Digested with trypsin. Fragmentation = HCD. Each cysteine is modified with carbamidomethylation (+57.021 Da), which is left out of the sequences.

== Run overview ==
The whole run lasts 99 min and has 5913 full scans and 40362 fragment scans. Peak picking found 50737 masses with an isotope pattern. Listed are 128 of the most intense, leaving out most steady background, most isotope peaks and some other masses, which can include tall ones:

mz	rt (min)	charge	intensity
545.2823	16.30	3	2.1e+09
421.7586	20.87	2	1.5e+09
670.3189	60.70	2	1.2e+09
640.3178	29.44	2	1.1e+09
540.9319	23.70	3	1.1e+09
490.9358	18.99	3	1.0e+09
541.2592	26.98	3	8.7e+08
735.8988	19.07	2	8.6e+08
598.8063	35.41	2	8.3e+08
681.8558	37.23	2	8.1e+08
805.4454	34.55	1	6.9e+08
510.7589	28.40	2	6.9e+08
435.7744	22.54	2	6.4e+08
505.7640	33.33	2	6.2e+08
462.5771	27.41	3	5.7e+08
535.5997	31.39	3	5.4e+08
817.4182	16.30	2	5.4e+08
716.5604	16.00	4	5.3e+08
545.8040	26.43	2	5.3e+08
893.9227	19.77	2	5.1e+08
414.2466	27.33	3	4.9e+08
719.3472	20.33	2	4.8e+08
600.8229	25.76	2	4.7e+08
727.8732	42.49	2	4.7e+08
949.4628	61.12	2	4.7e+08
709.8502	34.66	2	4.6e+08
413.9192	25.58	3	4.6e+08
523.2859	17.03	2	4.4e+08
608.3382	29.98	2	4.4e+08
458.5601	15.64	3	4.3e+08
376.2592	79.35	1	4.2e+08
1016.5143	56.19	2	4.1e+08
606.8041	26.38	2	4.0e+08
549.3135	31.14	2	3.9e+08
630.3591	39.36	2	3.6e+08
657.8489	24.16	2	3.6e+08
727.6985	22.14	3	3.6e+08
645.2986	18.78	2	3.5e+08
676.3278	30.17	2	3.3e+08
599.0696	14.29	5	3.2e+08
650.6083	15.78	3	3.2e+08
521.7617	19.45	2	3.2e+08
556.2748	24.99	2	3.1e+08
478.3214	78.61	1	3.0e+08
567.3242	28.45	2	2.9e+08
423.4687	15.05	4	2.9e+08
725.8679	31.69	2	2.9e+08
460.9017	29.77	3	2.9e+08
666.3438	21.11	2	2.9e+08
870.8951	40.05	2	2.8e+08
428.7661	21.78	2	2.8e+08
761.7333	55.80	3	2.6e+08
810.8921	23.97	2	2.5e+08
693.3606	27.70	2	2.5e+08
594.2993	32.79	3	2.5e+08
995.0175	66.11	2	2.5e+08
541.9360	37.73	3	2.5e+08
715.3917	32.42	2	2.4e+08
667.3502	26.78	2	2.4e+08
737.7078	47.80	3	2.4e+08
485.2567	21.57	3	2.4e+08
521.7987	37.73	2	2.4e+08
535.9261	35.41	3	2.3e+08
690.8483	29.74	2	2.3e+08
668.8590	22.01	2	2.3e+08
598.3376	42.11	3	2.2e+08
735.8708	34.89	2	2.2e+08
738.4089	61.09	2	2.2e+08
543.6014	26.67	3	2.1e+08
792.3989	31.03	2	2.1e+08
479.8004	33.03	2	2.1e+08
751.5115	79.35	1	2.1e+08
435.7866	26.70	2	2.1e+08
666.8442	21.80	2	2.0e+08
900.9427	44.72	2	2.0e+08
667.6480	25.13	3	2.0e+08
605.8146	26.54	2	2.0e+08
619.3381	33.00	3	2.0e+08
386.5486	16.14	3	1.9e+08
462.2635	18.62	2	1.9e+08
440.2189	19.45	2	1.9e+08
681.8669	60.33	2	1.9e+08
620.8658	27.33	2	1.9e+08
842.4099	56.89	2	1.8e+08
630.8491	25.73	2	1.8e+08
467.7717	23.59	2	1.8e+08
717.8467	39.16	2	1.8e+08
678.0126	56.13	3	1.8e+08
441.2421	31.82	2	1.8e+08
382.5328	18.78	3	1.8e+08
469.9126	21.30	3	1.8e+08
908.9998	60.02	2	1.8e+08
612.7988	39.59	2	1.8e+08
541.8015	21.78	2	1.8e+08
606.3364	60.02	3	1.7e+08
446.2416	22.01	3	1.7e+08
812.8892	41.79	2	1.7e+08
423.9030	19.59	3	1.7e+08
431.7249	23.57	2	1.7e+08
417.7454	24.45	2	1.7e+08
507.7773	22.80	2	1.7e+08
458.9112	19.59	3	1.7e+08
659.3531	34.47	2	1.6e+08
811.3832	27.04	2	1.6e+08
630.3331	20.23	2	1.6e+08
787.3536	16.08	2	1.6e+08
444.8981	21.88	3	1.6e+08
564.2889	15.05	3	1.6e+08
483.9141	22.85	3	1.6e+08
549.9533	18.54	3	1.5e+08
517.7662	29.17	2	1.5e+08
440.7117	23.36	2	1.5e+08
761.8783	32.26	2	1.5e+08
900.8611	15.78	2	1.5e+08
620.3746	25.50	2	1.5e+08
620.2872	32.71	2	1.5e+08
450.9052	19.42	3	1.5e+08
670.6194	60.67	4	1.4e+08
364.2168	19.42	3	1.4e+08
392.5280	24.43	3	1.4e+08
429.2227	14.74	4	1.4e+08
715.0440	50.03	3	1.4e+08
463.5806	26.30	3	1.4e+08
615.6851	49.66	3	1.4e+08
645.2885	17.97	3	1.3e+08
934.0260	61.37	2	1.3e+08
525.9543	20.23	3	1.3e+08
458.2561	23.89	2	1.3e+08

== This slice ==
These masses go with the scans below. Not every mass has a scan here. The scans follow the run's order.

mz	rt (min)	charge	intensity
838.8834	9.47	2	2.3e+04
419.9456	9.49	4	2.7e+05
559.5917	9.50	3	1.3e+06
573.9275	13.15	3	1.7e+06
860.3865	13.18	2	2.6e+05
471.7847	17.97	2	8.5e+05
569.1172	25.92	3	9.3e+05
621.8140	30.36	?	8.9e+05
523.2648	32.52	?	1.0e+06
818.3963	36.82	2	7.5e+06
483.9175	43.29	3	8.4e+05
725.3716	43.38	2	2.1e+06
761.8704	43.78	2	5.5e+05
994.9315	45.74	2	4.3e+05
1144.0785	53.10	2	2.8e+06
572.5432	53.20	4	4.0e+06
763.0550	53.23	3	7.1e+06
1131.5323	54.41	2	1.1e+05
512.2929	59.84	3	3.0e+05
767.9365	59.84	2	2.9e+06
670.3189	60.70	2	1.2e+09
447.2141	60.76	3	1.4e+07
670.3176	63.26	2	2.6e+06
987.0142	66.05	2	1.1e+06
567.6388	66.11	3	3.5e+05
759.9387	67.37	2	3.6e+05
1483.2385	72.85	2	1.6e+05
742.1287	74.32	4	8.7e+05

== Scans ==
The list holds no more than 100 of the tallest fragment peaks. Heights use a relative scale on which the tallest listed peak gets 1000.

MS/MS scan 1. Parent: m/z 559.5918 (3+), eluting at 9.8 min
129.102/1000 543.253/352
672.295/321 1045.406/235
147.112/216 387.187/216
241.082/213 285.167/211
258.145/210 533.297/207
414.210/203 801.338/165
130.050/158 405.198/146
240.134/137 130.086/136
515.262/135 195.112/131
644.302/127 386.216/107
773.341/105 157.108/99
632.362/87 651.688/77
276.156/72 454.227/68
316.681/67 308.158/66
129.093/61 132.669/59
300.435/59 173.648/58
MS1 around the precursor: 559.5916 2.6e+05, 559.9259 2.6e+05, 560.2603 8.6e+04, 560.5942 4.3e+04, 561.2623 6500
Candidate: RQEEEEEDVKEEK (confidence 99%)
Matched peaks: y1-18 129.102 | y1-17 130.086 | y1 147.112 | y2-18 258.145 | y2 276.156 | b2 285.167 | y5(2+) 316.681 | a3 386.216 | y3-18 387.187 | y3 405.198 | b3 414.210 | y4 533.297 | b4 543.253 | y5 632.362 | a5 644.302 | b5 672.295 | a6 773.341 | b6 801.338 | b8 1045.406

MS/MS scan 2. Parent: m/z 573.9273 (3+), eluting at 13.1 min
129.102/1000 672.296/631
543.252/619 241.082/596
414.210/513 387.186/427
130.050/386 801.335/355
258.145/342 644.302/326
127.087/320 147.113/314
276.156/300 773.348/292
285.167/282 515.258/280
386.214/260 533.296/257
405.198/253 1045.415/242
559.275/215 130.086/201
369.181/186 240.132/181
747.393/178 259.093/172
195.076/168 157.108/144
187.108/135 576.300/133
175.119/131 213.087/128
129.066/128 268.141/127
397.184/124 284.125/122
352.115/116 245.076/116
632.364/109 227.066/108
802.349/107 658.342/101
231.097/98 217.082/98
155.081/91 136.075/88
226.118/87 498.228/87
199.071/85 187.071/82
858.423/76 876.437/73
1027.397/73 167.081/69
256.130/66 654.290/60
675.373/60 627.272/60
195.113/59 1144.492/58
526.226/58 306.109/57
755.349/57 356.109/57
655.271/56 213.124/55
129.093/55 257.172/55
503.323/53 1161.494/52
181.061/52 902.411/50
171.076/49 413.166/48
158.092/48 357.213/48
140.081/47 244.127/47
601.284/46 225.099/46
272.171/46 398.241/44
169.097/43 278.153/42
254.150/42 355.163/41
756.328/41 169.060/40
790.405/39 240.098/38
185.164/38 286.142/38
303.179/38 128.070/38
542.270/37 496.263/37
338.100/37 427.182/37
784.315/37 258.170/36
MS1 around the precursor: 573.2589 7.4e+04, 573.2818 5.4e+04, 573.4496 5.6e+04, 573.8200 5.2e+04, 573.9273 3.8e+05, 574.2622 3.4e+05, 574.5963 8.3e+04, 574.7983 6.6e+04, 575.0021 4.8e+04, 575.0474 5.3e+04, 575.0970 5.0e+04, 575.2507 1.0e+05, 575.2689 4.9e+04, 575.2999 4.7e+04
Relative to scan 1, this peptide measures about 43.01 Da heavier. Recurring here: scan 1's b3, b4, b5, b6, b8, y1, y2 and y3. Shifted by that mass: scan 1's y4 to 576.300, y5 to 675.373.
Candidate: RQEEEEEDVK[Carbamyl]EEK (confidence 90%)
Matched peaks: y1-18 129.102 | y1-17 130.086 | y1 147.113 | int(ED-28) 217.082 | int(ED-18) 227.066 | int(EE-28) 231.097 | int(EE-18) 241.082 | int(ED) 245.076 | a2 257.172 | y2-18 258.145 | int(EE) 259.093 | b2-17 268.141 | y2 276.156 | b2 285.167 | a3 386.214 | y3-18 387.186 | b3-17 397.184 | y3 405.198 | b3 414.210 | a4 515.258 | b4-17 526.226 | b4 543.252 | y4-17 559.275 | y4 576.300 | a5 644.302 | b5-18 654.290 | b5-17 655.271 | y5-17 658.342 | b5 672.296 | y5 675.373 | a6 773.348 | b6-17 784.315 | b6 801.335 | y7-17 902.411 | b8-18 1027.397 | b8 1045.415

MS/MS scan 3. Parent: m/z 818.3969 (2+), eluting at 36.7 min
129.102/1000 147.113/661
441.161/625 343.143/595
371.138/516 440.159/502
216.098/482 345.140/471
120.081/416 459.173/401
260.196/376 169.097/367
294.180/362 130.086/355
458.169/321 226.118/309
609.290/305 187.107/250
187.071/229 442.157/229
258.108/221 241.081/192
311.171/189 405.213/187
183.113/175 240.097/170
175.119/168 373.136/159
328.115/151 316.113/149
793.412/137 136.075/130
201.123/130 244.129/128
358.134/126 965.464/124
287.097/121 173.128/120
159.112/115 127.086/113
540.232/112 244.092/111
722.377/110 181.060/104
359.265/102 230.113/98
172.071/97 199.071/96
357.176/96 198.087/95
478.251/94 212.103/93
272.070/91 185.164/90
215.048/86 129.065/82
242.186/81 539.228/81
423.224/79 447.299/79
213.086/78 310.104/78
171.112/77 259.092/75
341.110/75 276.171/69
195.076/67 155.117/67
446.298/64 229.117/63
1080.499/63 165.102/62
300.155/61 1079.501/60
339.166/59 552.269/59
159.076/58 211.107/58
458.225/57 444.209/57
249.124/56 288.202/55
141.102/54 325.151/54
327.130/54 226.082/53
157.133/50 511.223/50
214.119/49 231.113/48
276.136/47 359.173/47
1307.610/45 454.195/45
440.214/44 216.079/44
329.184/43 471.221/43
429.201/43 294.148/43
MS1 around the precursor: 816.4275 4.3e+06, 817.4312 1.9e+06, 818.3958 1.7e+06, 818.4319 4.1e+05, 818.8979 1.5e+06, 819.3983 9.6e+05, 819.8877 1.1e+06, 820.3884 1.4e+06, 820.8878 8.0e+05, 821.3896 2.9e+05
Candidate: ISQEVNGDALGEEFK (confidence 99%)
Matched peaks: immonium F 120.081 | y1-18 129.102 | y1-17 130.086 | y1 147.113 | a2 173.128 | b2-18 183.113 | b2 201.123 | int(GDA) 244.092 | y2-18 276.171 | int(NGD) 287.097 | y2 294.180 | int(DAL) 300.155 | b3-18 311.171 | int(GEE) 316.113 | int(SQE-18) 327.130 | b3 329.184 | int(QEV-18) 339.166 | int(SQE) 345.140 | int(QEV) 357.176 | int(NGDA) 358.134 | y3-18 405.213 | y3 423.224 | int(LGEE) 429.201 | b4-18 440.214 | int(SQEV) 444.209 | b4 458.225 | int(QEVN) 471.221 | y4 552.269 | y5 609.290 | y6 722.377 | y7 793.412 | y9 965.464 | y10 1079.501 | y10+i 1080.499 | y12 1307.610

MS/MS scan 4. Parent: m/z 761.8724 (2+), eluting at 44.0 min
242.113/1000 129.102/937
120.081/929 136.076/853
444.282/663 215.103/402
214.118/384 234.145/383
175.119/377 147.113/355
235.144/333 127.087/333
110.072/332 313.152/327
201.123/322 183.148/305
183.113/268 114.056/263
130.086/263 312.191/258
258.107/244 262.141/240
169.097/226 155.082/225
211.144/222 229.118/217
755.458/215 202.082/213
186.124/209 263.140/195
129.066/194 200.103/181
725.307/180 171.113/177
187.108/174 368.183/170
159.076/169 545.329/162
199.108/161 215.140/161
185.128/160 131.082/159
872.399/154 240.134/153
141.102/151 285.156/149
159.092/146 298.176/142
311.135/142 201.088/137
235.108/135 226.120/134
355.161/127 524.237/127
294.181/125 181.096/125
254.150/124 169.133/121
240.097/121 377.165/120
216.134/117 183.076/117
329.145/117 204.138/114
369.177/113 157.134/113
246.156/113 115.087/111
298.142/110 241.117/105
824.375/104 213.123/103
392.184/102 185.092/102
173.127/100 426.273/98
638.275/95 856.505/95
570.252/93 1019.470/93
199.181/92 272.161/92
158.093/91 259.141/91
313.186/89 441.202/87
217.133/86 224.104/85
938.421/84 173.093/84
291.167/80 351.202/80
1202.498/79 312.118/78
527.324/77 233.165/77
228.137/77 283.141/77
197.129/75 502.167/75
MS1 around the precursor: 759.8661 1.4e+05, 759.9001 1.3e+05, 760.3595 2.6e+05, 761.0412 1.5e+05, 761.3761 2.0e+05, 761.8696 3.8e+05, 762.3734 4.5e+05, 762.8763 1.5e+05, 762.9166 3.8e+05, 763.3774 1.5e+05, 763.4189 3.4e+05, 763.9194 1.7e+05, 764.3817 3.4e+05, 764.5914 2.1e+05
Candidate: VDISAVNVSNFDDK (confidence 99%)
Matched peaks: immonium F 120.081 | y1-18 129.102 | y1-17 130.086 | y1 147.113 | a2 187.108 | b2 215.103 | y2 262.141 | y3 377.165 | y4 524.237 | y5 638.275 | y6 725.307 | y7 824.375 | y8 938.421 | y9-18 1019.470

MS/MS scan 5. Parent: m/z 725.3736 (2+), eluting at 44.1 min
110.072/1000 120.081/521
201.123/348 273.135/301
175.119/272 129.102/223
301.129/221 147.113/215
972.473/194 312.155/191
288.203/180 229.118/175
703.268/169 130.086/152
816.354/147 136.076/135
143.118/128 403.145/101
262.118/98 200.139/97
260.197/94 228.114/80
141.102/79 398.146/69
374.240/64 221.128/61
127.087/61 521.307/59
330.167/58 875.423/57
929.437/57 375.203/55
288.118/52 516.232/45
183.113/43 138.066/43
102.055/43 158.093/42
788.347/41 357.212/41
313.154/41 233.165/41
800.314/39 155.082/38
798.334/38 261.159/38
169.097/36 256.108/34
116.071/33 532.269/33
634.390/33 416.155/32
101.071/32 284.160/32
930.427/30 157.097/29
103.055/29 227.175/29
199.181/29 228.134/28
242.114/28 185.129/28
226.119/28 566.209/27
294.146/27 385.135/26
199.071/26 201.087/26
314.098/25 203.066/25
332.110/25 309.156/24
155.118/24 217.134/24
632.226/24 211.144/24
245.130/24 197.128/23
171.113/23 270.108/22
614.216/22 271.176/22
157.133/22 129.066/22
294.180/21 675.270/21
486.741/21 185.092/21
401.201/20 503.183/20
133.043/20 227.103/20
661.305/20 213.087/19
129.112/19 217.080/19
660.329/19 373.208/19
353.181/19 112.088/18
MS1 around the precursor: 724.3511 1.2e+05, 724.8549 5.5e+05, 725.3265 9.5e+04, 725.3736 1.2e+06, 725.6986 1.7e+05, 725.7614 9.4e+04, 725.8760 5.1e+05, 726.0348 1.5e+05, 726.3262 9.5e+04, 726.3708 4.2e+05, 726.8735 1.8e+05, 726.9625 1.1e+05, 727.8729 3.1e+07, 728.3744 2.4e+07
Candidate: HYDSEAILFNIK (confidence 99%)
Matched peaks: immonium E 102.055 | immonium H 110.072 | immonium F 120.081 | y1-18 129.102 | y1-17 130.086 | immonium Y 136.076 | y1 147.113 | int(AI-28) 157.133 | int(AI) 185.129 | int(SE-18) 199.071 | int(IL-28) 199.181 | int(NI-28) 200.139 | int(EA) 201.087 | int(DS) 203.066 | int(SE) 217.080 | int(IL) 227.175 | int(NI) 228.134 | int(LF-28) 233.165 | y2 260.197 | int(LF) 261.159 | int(FN) 262.118 | int(SEA-18) 270.108 | a2 273.135 | int(SEA) 288.118 | b2 301.129 | int(DSE-18) 314.098 | int(DSE) 332.110 | y3-17 357.212 | y3 374.240 | int(LFN) 375.203 | b3-18 398.146 | int(SEAI) 401.201 | int(DSEA) 403.145 | b3 416.155 | b4 503.183 | y4 521.307 | b5-18 614.216 | b5 632.226 | y5 634.390 | a6 675.270 | b6 703.268 | b7-18 798.334 | b7 816.354 | b8 929.437

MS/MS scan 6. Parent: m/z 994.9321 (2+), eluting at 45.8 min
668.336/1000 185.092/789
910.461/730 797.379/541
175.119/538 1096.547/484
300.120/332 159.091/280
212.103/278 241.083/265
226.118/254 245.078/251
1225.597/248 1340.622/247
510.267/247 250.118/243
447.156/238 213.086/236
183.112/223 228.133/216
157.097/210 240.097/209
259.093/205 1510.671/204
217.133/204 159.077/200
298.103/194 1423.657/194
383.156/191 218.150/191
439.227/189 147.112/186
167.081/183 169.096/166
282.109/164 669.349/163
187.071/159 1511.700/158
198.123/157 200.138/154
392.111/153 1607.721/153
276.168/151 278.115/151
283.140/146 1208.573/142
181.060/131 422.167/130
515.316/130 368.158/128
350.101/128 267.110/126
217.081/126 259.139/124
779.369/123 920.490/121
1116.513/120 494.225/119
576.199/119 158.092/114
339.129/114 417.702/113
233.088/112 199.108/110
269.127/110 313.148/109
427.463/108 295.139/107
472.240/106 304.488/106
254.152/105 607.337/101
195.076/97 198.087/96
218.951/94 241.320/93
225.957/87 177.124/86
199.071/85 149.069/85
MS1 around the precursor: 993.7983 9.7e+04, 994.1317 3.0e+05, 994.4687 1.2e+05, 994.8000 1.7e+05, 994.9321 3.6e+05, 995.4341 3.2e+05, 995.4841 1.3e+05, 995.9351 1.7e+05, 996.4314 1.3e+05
Candidate: TTDPSM[Oxidation]DEWLEGTAYTR (confidence 99%)
Matched peaks: y1-17 158.092 | immonium W 159.091 | y1 175.119 | b2-18 185.092 | y2-17 259.139 | y2 276.168 | b3-18 300.120 | int(SM[Oxidation]D) 350.101 | int(M[Oxidation]DE) 392.111 | y3 439.227 | int(DPSM[Oxidation]) 447.156 | y4 510.267 | int(PSM[Oxidation]DE) 576.199 | y6 668.336 | y7-18 779.369 | y7 797.379 | y8 910.461 | y9 1096.547 | y10-17 1208.573 | y10 1225.597 | y11 1340.622 | y12-64 1423.657

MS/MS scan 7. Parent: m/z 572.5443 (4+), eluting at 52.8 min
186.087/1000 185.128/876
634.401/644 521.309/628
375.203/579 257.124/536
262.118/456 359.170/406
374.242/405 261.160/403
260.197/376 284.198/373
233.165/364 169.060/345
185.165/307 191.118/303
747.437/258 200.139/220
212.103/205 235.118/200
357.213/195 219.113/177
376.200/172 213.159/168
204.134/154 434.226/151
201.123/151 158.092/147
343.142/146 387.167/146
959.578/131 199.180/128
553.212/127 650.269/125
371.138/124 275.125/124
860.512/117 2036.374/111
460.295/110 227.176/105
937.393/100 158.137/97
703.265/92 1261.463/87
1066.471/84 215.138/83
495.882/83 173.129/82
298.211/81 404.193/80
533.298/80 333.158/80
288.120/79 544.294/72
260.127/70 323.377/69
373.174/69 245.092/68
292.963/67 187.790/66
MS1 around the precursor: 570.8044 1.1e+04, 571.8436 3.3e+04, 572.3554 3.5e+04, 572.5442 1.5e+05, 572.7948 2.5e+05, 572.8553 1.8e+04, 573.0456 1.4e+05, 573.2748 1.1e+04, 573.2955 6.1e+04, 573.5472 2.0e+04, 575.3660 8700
Relative to scan 5, this peptide measures about 837.42 Da heavier. The peaks in common include scan 5's y2, y3 and y4.
Candidate: ANAFLSPHHYDSEAILFNIK (confidence 90%)
Matched peaks: a2 158.092 | b2-17 169.060 | b2 186.087 | b3 257.124 | y2 260.197 | y4(2+) 261.160 | int(SEA) 288.120 | int(AIL) 298.211 | int(NAF) 333.158 | y3-17 357.213 | y3 374.242 | int(LFN) 375.203 | a4 376.200 | b4-17 387.167 | b4 404.193 | y4 521.309 | int(HHYD) 553.212 | int(PHHYD) 650.269

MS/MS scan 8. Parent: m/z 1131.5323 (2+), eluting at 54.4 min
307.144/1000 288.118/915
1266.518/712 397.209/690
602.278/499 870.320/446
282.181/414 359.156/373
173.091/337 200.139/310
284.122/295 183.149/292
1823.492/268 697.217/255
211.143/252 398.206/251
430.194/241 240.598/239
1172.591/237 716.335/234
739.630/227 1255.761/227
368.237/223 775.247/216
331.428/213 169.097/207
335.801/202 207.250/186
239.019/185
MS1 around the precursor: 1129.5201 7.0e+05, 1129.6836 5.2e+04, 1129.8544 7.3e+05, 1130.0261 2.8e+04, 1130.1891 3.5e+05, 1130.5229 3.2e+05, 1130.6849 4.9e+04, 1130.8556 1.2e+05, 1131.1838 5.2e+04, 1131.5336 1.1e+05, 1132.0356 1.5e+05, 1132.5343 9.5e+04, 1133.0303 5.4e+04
Candidate: TADAKDPLAIPADLGFDEDCK (confidence 85%); alternatively anything else (confidence 15%)
Matched peaks: int(PA) 169.097 | b2 173.091 | int(PL-28) 183.149 | int(AK) 200.139 | int(PL) 211.143 | int(PLA) 282.181 | int(PAD) 284.122 | b3 288.118 | y2 307.144 | b4 359.156 | int(DPLA) 397.209 | int(DAKD) 430.194 | b6 602.278 | y7 870.320 | y11 1266.518

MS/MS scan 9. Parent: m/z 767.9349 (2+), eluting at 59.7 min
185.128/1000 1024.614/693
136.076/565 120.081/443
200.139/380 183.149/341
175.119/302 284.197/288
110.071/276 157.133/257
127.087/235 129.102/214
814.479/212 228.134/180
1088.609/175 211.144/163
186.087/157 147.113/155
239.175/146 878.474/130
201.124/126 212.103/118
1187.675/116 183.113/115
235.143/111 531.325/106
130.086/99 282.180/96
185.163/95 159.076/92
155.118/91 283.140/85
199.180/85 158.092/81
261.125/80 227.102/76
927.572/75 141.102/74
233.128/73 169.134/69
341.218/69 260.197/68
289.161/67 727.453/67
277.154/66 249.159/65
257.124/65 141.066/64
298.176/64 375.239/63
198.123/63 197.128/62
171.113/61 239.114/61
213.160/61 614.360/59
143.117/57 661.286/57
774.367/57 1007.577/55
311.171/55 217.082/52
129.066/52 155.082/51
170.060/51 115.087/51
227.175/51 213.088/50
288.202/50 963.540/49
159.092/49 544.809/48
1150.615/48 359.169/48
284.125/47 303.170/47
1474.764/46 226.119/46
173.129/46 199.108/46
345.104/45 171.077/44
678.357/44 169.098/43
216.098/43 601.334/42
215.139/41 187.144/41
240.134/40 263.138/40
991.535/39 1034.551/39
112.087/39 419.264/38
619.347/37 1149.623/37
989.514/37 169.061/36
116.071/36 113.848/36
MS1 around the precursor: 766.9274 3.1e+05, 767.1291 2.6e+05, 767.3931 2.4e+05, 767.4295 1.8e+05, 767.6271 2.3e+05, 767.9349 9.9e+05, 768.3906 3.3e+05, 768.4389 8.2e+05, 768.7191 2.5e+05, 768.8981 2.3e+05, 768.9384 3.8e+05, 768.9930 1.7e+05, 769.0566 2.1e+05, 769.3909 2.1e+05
Candidate: LAVYPLSLM[Oxidation]GVSIR (confidence 99%)
Matched peaks: immonium R-17 112.087 | immonium Y 136.076 | a2 157.133 | y1-17 158.092 | y1 175.119 | b2 185.128 | b3 284.197 | y2 288.202 | int(PLS) 298.176 | y5 531.325 | y10(2+) 544.809 | y6-64 614.360 | y6 678.357 | y8-64 814.479 | y8 878.474 | y10-64 1024.614 | y10 1088.609 | y11-64 1187.675

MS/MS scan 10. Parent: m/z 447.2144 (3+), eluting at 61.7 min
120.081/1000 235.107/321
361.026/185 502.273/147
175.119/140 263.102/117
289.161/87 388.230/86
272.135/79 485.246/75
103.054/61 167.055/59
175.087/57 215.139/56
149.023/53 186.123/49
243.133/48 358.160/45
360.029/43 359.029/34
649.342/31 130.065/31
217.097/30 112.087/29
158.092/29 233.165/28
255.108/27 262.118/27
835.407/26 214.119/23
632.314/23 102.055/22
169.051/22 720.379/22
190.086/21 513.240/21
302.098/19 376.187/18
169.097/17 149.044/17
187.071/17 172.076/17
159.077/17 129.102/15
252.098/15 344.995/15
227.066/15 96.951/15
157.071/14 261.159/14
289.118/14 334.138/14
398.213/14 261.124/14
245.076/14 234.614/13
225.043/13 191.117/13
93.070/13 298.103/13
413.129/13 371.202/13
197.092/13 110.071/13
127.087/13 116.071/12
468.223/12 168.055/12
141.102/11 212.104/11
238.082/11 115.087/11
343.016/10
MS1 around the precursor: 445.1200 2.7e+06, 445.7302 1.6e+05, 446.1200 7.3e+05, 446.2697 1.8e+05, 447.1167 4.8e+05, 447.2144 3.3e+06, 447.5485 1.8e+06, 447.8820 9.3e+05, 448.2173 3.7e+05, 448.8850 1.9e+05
Candidate: DFLEDAFNVNR (confidence 99%)
Matched peaks: immonium E 102.055 | immonium R-17 112.087 | immonium F 120.081 | y1-17 158.092 | int(DA-28) 159.077 | y1 175.119 | int(NV-28) 186.123 | int(DA) 187.071 | int(NV) 214.119 | int(LE-28) 215.139 | int(ED-18) 227.066 | int(FL-28) 233.165 | a2 235.107 | int(LE) 243.133 | int(ED) 245.076 | int(FL) 261.159 | int(FN) 262.118 | b2 263.102 | y2-17 272.135 | y2 289.161 | int(DAF) 334.138 | int(LED) 358.160 | y3-17 371.202 | b3 376.187 | y3 388.230 | y4-17 485.246 | y4 502.273 | y5-17 632.314 | y5 649.342 | y6 720.379 | y7 835.407

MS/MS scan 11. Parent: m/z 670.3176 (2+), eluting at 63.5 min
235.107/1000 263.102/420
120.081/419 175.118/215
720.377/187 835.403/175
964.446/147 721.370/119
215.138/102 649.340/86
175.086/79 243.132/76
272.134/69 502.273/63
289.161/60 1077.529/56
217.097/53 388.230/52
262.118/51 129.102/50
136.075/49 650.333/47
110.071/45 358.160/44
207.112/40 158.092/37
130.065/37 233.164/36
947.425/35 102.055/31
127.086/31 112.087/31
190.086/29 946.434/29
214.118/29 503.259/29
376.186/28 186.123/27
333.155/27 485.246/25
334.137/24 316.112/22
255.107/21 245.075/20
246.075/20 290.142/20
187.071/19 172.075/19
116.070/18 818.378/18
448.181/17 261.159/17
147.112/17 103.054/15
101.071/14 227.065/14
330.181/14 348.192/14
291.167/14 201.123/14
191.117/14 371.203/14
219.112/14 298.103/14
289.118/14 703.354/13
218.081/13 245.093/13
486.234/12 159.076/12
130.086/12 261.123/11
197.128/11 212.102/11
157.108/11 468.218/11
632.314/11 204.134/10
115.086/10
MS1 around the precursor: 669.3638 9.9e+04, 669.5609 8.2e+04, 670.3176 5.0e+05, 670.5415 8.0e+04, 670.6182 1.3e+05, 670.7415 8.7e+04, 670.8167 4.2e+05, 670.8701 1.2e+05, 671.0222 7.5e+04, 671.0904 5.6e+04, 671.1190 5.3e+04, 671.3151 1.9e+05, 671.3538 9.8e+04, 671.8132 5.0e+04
Same neutral mass as scan 10, at another charge, but 2 min later. Shared peaks include that scan's b3, y1, y2, y3, y4, y5, y6 and y7.
Candidate: DFLEDAFNVNR (confidence 99%)
Matched peaks: immonium E 102.055 | immonium R-17 112.087 | immonium F 120.081 | y1-18 157.108 | y1-17 158.092 | int(DA-28) 159.076 | y1 175.118 | int(NV-28) 186.123 | int(DA) 187.071 | int(AF-28) 191.117 | int(NV) 214.118 | int(LE-28) 215.138 | int(AF) 219.112 | int(ED-18) 227.065 | int(FL-28) 233.164 | a2 235.107 | int(LE) 243.132 | int(ED) 245.075 | b2-18 245.093 | int(FL) 261.159 | int(FN) 262.118 | b2 263.102 | y2-17 272.134 | y2 289.161 | int(EDA-18) 298.103 | int(EDA) 316.112 | int(AFN) 333.155 | int(DAF) 334.137 | a3 348.192 | int(LED) 358.160 | y3-17 371.203 | b3 376.186 | y3 388.230 | int(DAFN) 448.181 | y4-17 485.246 | y4 502.273 | y5-17 632.314 | y5 649.340 | y6-17 703.354 | y6 720.377 | y7-17 818.378 | y7 835.403 | y8-18 946.434 | y8-17 947.425 | y8 964.446 | y9 1077.529

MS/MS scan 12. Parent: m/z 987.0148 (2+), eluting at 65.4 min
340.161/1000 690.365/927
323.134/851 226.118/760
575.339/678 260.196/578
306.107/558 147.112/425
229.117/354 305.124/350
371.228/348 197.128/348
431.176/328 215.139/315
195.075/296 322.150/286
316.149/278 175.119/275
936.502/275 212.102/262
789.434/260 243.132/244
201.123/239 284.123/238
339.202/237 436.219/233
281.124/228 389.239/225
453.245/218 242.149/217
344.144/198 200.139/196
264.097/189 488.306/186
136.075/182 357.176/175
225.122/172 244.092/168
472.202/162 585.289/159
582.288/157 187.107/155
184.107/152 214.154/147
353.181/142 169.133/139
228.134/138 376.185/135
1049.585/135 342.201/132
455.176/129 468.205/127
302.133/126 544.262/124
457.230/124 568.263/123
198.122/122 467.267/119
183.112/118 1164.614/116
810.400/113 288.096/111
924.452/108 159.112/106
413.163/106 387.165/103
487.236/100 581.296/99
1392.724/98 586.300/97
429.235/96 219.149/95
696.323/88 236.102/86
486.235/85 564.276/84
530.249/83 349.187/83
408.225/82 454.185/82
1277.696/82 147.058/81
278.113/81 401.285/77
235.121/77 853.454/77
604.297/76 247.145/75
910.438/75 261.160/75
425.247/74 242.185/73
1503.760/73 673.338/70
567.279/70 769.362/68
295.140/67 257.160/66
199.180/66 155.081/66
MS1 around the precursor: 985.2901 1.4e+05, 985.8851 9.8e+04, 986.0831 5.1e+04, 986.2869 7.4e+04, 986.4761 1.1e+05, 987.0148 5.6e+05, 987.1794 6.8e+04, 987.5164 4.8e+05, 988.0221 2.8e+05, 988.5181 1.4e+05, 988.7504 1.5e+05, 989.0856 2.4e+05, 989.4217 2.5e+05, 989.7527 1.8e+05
Candidate: NPQLQDLDIFVN[Deamidated]SVEIK (confidence 99%)
Matched peaks: y1 147.112 | int(SV-28) 159.112 | a2 184.107 | int(SV) 187.107 | b2-17 195.075 | int(PQ-28) 198.122 | int(DL-28) 201.123 | b2 212.102 | int(QL-28) 214.154 | int(EI-28) 215.139 | int(FV-28) 219.149 | int(EI-18) 225.122 | int(PQ) 226.118 | int(DL) 229.117 | int(QL) 242.149 | y2-18 242.185 | int(EI) 243.132 | int(QD) 244.092 | int(FV) 247.145 | y2 260.196 | int(IF) 261.160 | int(VN[Deamidated]S-18) 284.123 | int(VN[Deamidated]S) 302.133 | int(SVE) 316.149 | b3-18 322.150 | b3-17 323.134 | int(PQL) 339.202 | b3 340.161 | int(LDI) 342.201 | int(DLD) 344.144 | int(LQD) 357.176 | y3-18 371.228 | int(DIF) 376.185 | y3 389.239 | a4 425.247 | int(SVEI) 429.235 | int(N[Deamidated]SVE) 431.176 | b4-17 436.219 | b4 453.245 | int(DLDI) 457.230 | int(QDLD) 472.202 | y4 488.306 | b5-17 564.276 | y5 575.339 | int(PQLQD) 582.288 | y6-17 673.338 | y6 690.365 | b6 696.323 | y7 789.434 | y8 936.502 | y9 1049.585 | y10 1164.614 | y11 1277.696 | y12 1392.724 | y13-17 1503.760

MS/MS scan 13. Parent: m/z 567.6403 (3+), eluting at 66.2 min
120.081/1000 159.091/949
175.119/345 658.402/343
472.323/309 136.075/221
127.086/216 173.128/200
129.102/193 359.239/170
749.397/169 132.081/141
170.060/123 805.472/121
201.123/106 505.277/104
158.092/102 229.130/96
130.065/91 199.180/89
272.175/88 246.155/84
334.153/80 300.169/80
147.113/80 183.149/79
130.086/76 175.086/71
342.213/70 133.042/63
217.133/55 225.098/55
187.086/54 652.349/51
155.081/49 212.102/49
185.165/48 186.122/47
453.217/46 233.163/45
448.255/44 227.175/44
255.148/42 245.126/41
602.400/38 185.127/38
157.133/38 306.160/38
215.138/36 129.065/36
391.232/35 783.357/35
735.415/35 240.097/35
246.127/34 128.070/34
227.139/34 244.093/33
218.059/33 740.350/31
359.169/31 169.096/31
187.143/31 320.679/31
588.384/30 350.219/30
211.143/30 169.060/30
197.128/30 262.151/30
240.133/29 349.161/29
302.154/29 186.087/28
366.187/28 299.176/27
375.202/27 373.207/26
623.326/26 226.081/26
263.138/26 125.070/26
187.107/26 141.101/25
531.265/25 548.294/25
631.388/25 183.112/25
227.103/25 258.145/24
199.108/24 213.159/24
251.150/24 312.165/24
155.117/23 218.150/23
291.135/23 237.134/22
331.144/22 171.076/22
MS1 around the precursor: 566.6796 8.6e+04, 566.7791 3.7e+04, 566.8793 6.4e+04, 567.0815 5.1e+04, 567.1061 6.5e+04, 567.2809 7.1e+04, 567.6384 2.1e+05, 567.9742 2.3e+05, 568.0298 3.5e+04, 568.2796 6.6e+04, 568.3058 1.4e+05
Candidate: GK[Carbamyl]HSIGCLFWLLAR (confidence 45%); alternatively [Carbamyl]-GKHSIGCLFWLLAR (confidence 40%); alternatively anything else (confidence 15%)
Matched peaks, taking the likeliest candidate: immonium F 120.081 | immonium C(cam) 133.042 | int(LA-28) 157.133 | y1-17 158.092 | immonium W 159.091 | int(SI-28) 173.128 | b3-17(2+) 175.086 | y1 175.119 | int(SI-18) 183.112 | int(LA) 185.127 | int(LL-28) 199.180 | int(SI) 201.123 | b2-17 212.102 | int(GC) 218.059 | int(HS) 225.098 | int(LL) 227.175 | b2 229.130 | int(SIG-18) 240.133 | y2 246.155 | int(SIG) 258.145 | int(WL-28) 272.175 | int(WL) 300.169 | int(FW-28) 306.160 | b6(2+) 312.165 | int(IGC) 331.144 | int(FW) 334.153 | y3-17 342.213 | b3-17 349.161 | y3 359.239 | b3 366.187 | b4 453.217 | y4 472.323 | b5-18 548.294 | b6 623.326 | y5 658.402 | b7 783.357 | y6 805.472

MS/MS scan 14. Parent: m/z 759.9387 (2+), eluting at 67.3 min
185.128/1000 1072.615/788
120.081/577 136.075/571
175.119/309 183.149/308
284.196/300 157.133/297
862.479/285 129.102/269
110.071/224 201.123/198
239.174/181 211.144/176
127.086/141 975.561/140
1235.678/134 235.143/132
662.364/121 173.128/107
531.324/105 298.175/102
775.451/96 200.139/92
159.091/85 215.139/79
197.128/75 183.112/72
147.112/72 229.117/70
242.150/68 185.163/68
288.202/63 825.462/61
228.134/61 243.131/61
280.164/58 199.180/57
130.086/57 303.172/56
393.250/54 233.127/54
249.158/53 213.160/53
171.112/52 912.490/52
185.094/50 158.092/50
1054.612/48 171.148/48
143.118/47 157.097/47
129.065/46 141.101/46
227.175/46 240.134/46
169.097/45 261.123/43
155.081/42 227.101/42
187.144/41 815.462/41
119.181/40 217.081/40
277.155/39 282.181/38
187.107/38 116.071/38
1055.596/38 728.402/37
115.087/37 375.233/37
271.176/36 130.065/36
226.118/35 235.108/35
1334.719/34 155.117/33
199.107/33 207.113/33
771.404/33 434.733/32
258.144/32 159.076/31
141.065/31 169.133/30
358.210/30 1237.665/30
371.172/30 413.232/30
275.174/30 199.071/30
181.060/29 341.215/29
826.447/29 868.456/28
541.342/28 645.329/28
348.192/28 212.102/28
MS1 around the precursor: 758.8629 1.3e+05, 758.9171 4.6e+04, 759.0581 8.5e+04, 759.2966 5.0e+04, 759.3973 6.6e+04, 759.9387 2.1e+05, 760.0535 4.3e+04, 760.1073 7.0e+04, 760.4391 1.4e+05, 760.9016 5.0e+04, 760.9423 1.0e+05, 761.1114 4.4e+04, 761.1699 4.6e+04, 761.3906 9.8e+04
Against scan 9, this peptide measures about 15.99 Da lighter. The peaks in common include scan 9's b2, b3, y1, y2 and y5. Moved by the same mass: scan 9's y6 to 662.364, y8 to 862.479, y10 to 1072.615.
Candidate: LAVYPLSLMGVSIR (confidence 99%)
Matched peaks: int(GV-28) 129.102 | immonium Y 136.075 | int(AV-28) 143.118 | int(GV) 157.097 | a2 157.133 | y1-17 158.092 | int(VS-18) 169.097 | int(AV) 171.112 | int(LS-28) 173.128 | y1 175.119 | int(LS-18) 183.112 | int(PL-28) 183.149 | b2 185.128 | int(VS) 187.107 | int(LS) 201.123 | int(PL) 211.144 | int(YP-28) 233.127 | int(YP) 261.123 | y2-17 271.176 | int(PLS-18) 280.164 | b3 284.196 | y2 288.202 | int(PLS) 298.175 | y3-17 358.210 | y3 375.233 | y5 531.324 | y6 662.364 | y7 775.451 | y8 862.479 | y9 975.561 | y10-18 1054.612 | y10-17 1055.596 | y10 1072.615 | y11 1235.678

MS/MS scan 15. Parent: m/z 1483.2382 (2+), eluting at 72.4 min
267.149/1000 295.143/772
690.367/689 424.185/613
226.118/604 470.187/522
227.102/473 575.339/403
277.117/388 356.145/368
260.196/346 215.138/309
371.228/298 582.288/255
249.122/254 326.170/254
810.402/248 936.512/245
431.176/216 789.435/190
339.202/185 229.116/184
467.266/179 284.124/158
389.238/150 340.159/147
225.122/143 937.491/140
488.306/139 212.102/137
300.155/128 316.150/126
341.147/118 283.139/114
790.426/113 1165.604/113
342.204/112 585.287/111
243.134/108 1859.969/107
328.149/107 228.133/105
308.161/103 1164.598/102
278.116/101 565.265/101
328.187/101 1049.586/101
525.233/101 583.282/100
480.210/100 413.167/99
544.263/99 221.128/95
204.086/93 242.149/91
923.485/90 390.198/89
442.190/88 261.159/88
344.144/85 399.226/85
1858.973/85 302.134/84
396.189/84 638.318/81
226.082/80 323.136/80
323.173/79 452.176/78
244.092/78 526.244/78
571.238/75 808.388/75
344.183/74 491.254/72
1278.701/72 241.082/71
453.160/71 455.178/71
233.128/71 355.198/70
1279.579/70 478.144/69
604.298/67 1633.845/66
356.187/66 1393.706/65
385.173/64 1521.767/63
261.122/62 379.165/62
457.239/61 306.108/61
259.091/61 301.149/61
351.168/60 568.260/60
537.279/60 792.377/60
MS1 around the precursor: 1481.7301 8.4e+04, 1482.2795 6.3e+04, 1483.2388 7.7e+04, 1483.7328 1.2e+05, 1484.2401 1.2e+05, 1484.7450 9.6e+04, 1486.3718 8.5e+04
Compared with scan 12, this peptide measures about 992.45 Da heavier. The peaks in common include that scan's y2, y3, y4, y5, y6, y7 and y9.
Candidate: FFEITPEENPQLQDLDIFVN[Deamidated]SVEIK (confidence 99%)
Matched peaks: y2 260.196 | a2 267.149 | int(VN[Deamidated]S-18) 284.124 | b2 295.143 | int(VN[Deamidated]S) 302.134 | int(SVE) 316.150 | int(ENP-18) 323.136 | int(EIT-18) 326.170 | int(TPE) 328.149 | int(PQL) 339.202 | int(NPQ) 340.159 | int(ENP) 341.147 | int(LDI) 342.204 | int(DLD) 344.144 | int(EIT) 344.183 | int(PEE) 356.145 | y3-18 371.228 | y3 389.238 | a3 396.189 | b3 424.185 | int(N[Deamidated]SVE) 431.176 | int(PEEN) 470.187 | y4 488.306 | y5 575.339 | int(PQLQD) 582.288 | b5 638.318 | y6 690.367 | y7 789.435 | y9 1049.586 | y16 1858.973 | y16+i 1859.969

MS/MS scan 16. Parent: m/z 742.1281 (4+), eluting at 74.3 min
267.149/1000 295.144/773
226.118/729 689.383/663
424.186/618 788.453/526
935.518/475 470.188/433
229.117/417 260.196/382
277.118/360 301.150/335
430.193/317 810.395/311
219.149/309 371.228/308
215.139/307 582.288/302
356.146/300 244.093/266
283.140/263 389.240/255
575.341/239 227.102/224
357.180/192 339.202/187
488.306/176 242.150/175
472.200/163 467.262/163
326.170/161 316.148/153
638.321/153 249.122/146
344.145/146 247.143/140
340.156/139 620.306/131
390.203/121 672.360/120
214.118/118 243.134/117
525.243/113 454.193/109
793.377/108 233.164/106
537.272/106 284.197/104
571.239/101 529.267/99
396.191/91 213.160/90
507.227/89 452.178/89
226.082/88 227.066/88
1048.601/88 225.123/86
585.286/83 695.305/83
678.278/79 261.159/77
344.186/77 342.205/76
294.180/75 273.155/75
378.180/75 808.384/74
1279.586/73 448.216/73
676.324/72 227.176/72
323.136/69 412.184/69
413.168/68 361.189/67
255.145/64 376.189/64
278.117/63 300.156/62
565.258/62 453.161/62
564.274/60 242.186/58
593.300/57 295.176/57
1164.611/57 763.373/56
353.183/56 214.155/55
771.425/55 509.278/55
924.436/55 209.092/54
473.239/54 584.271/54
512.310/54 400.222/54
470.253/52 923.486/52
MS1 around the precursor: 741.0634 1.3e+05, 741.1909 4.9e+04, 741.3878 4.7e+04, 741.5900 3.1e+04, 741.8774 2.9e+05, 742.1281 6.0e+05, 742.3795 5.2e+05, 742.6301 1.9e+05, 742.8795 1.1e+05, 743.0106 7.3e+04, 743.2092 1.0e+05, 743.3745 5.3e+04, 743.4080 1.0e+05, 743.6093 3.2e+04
Candidate: FFEITPEENPQLQDLDIFVNSVEIK with an M+1 precursor (confidence 98%)
Matched peaks: y2-18 242.186 | y2 260.196 | a2 267.149 | int(VNS-18) 283.140 | b2 295.144 | int(VNS) 301.150 | int(SVE) 316.148 | int(PQL) 339.202 | int(LDI) 342.205 | int(DLD) 344.145 | int(PEE) 356.146 | int(LQD) 357.180 | int(FVN) 361.189 | y3-18 371.228 | int(DIF) 376.189 | y3 389.240 | int(FEI) 390.203 | a3 396.191 | b3 424.186 | int(NSVE) 430.193 | int(FVNS) 448.216 | int(PQLQ) 467.262 | int(PEEN) 470.188 | int(QDLD) 472.200 | y4 488.306 | a4 509.278 | b4 537.272 | y5 575.341 | int(PQLQD) 582.288 | b5-18 620.306 | b5 638.321 | y6-17 672.360 | y6 689.383 | y7-17 771.425 | y7 788.453 | y8 935.518 | y9 1048.601

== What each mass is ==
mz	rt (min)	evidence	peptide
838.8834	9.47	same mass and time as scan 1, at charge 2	RQEEEEEDVKEEK
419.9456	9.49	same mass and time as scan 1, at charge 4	RQEEEEEDVKEEK
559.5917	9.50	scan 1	RQEEEEEDVKEEK
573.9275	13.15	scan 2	RQEEEEEDVK[Carbamyl]EEK
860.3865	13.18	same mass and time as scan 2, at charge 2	RQEEEEEDVK[Carbamyl]EEK
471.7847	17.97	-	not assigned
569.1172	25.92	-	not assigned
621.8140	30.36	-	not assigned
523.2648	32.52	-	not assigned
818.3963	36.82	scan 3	ISQEVNGDALGEEFK
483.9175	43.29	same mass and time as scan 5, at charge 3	HYDSEAILFNIK
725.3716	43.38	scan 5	HYDSEAILFNIK
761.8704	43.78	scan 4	VDISAVNVSNFDDK
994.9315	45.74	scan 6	TTDPSM[Oxidation]DEWLEGTAYTR
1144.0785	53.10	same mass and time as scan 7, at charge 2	ANAFLSPHHYDSEAILFNIK
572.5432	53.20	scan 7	ANAFLSPHHYDSEAILFNIK
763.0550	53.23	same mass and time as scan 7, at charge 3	ANAFLSPHHYDSEAILFNIK
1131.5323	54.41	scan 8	TADAKDPLAIPADLGFDEDCK
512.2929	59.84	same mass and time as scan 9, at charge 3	LAVYPLSLM[Oxidation]GVSIR
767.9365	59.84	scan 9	LAVYPLSLM[Oxidation]GVSIR
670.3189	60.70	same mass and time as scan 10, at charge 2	DFLEDAFNVNR
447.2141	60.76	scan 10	DFLEDAFNVNR
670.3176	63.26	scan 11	DFLEDAFNVNR
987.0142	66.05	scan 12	NPQLQDLDIFVN[Deamidated]SVEIK
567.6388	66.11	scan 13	GK[Carbamyl]HSIGCLFWLLAR (site uncertain)
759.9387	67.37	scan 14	LAVYPLSLMGVSIR
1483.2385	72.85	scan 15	FFEITPEENPQLQDLDIFVN[Deamidated]SVEIK
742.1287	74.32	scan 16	FFEITPEENPQLQDLDIFVNSVEIK with an M+1 precursor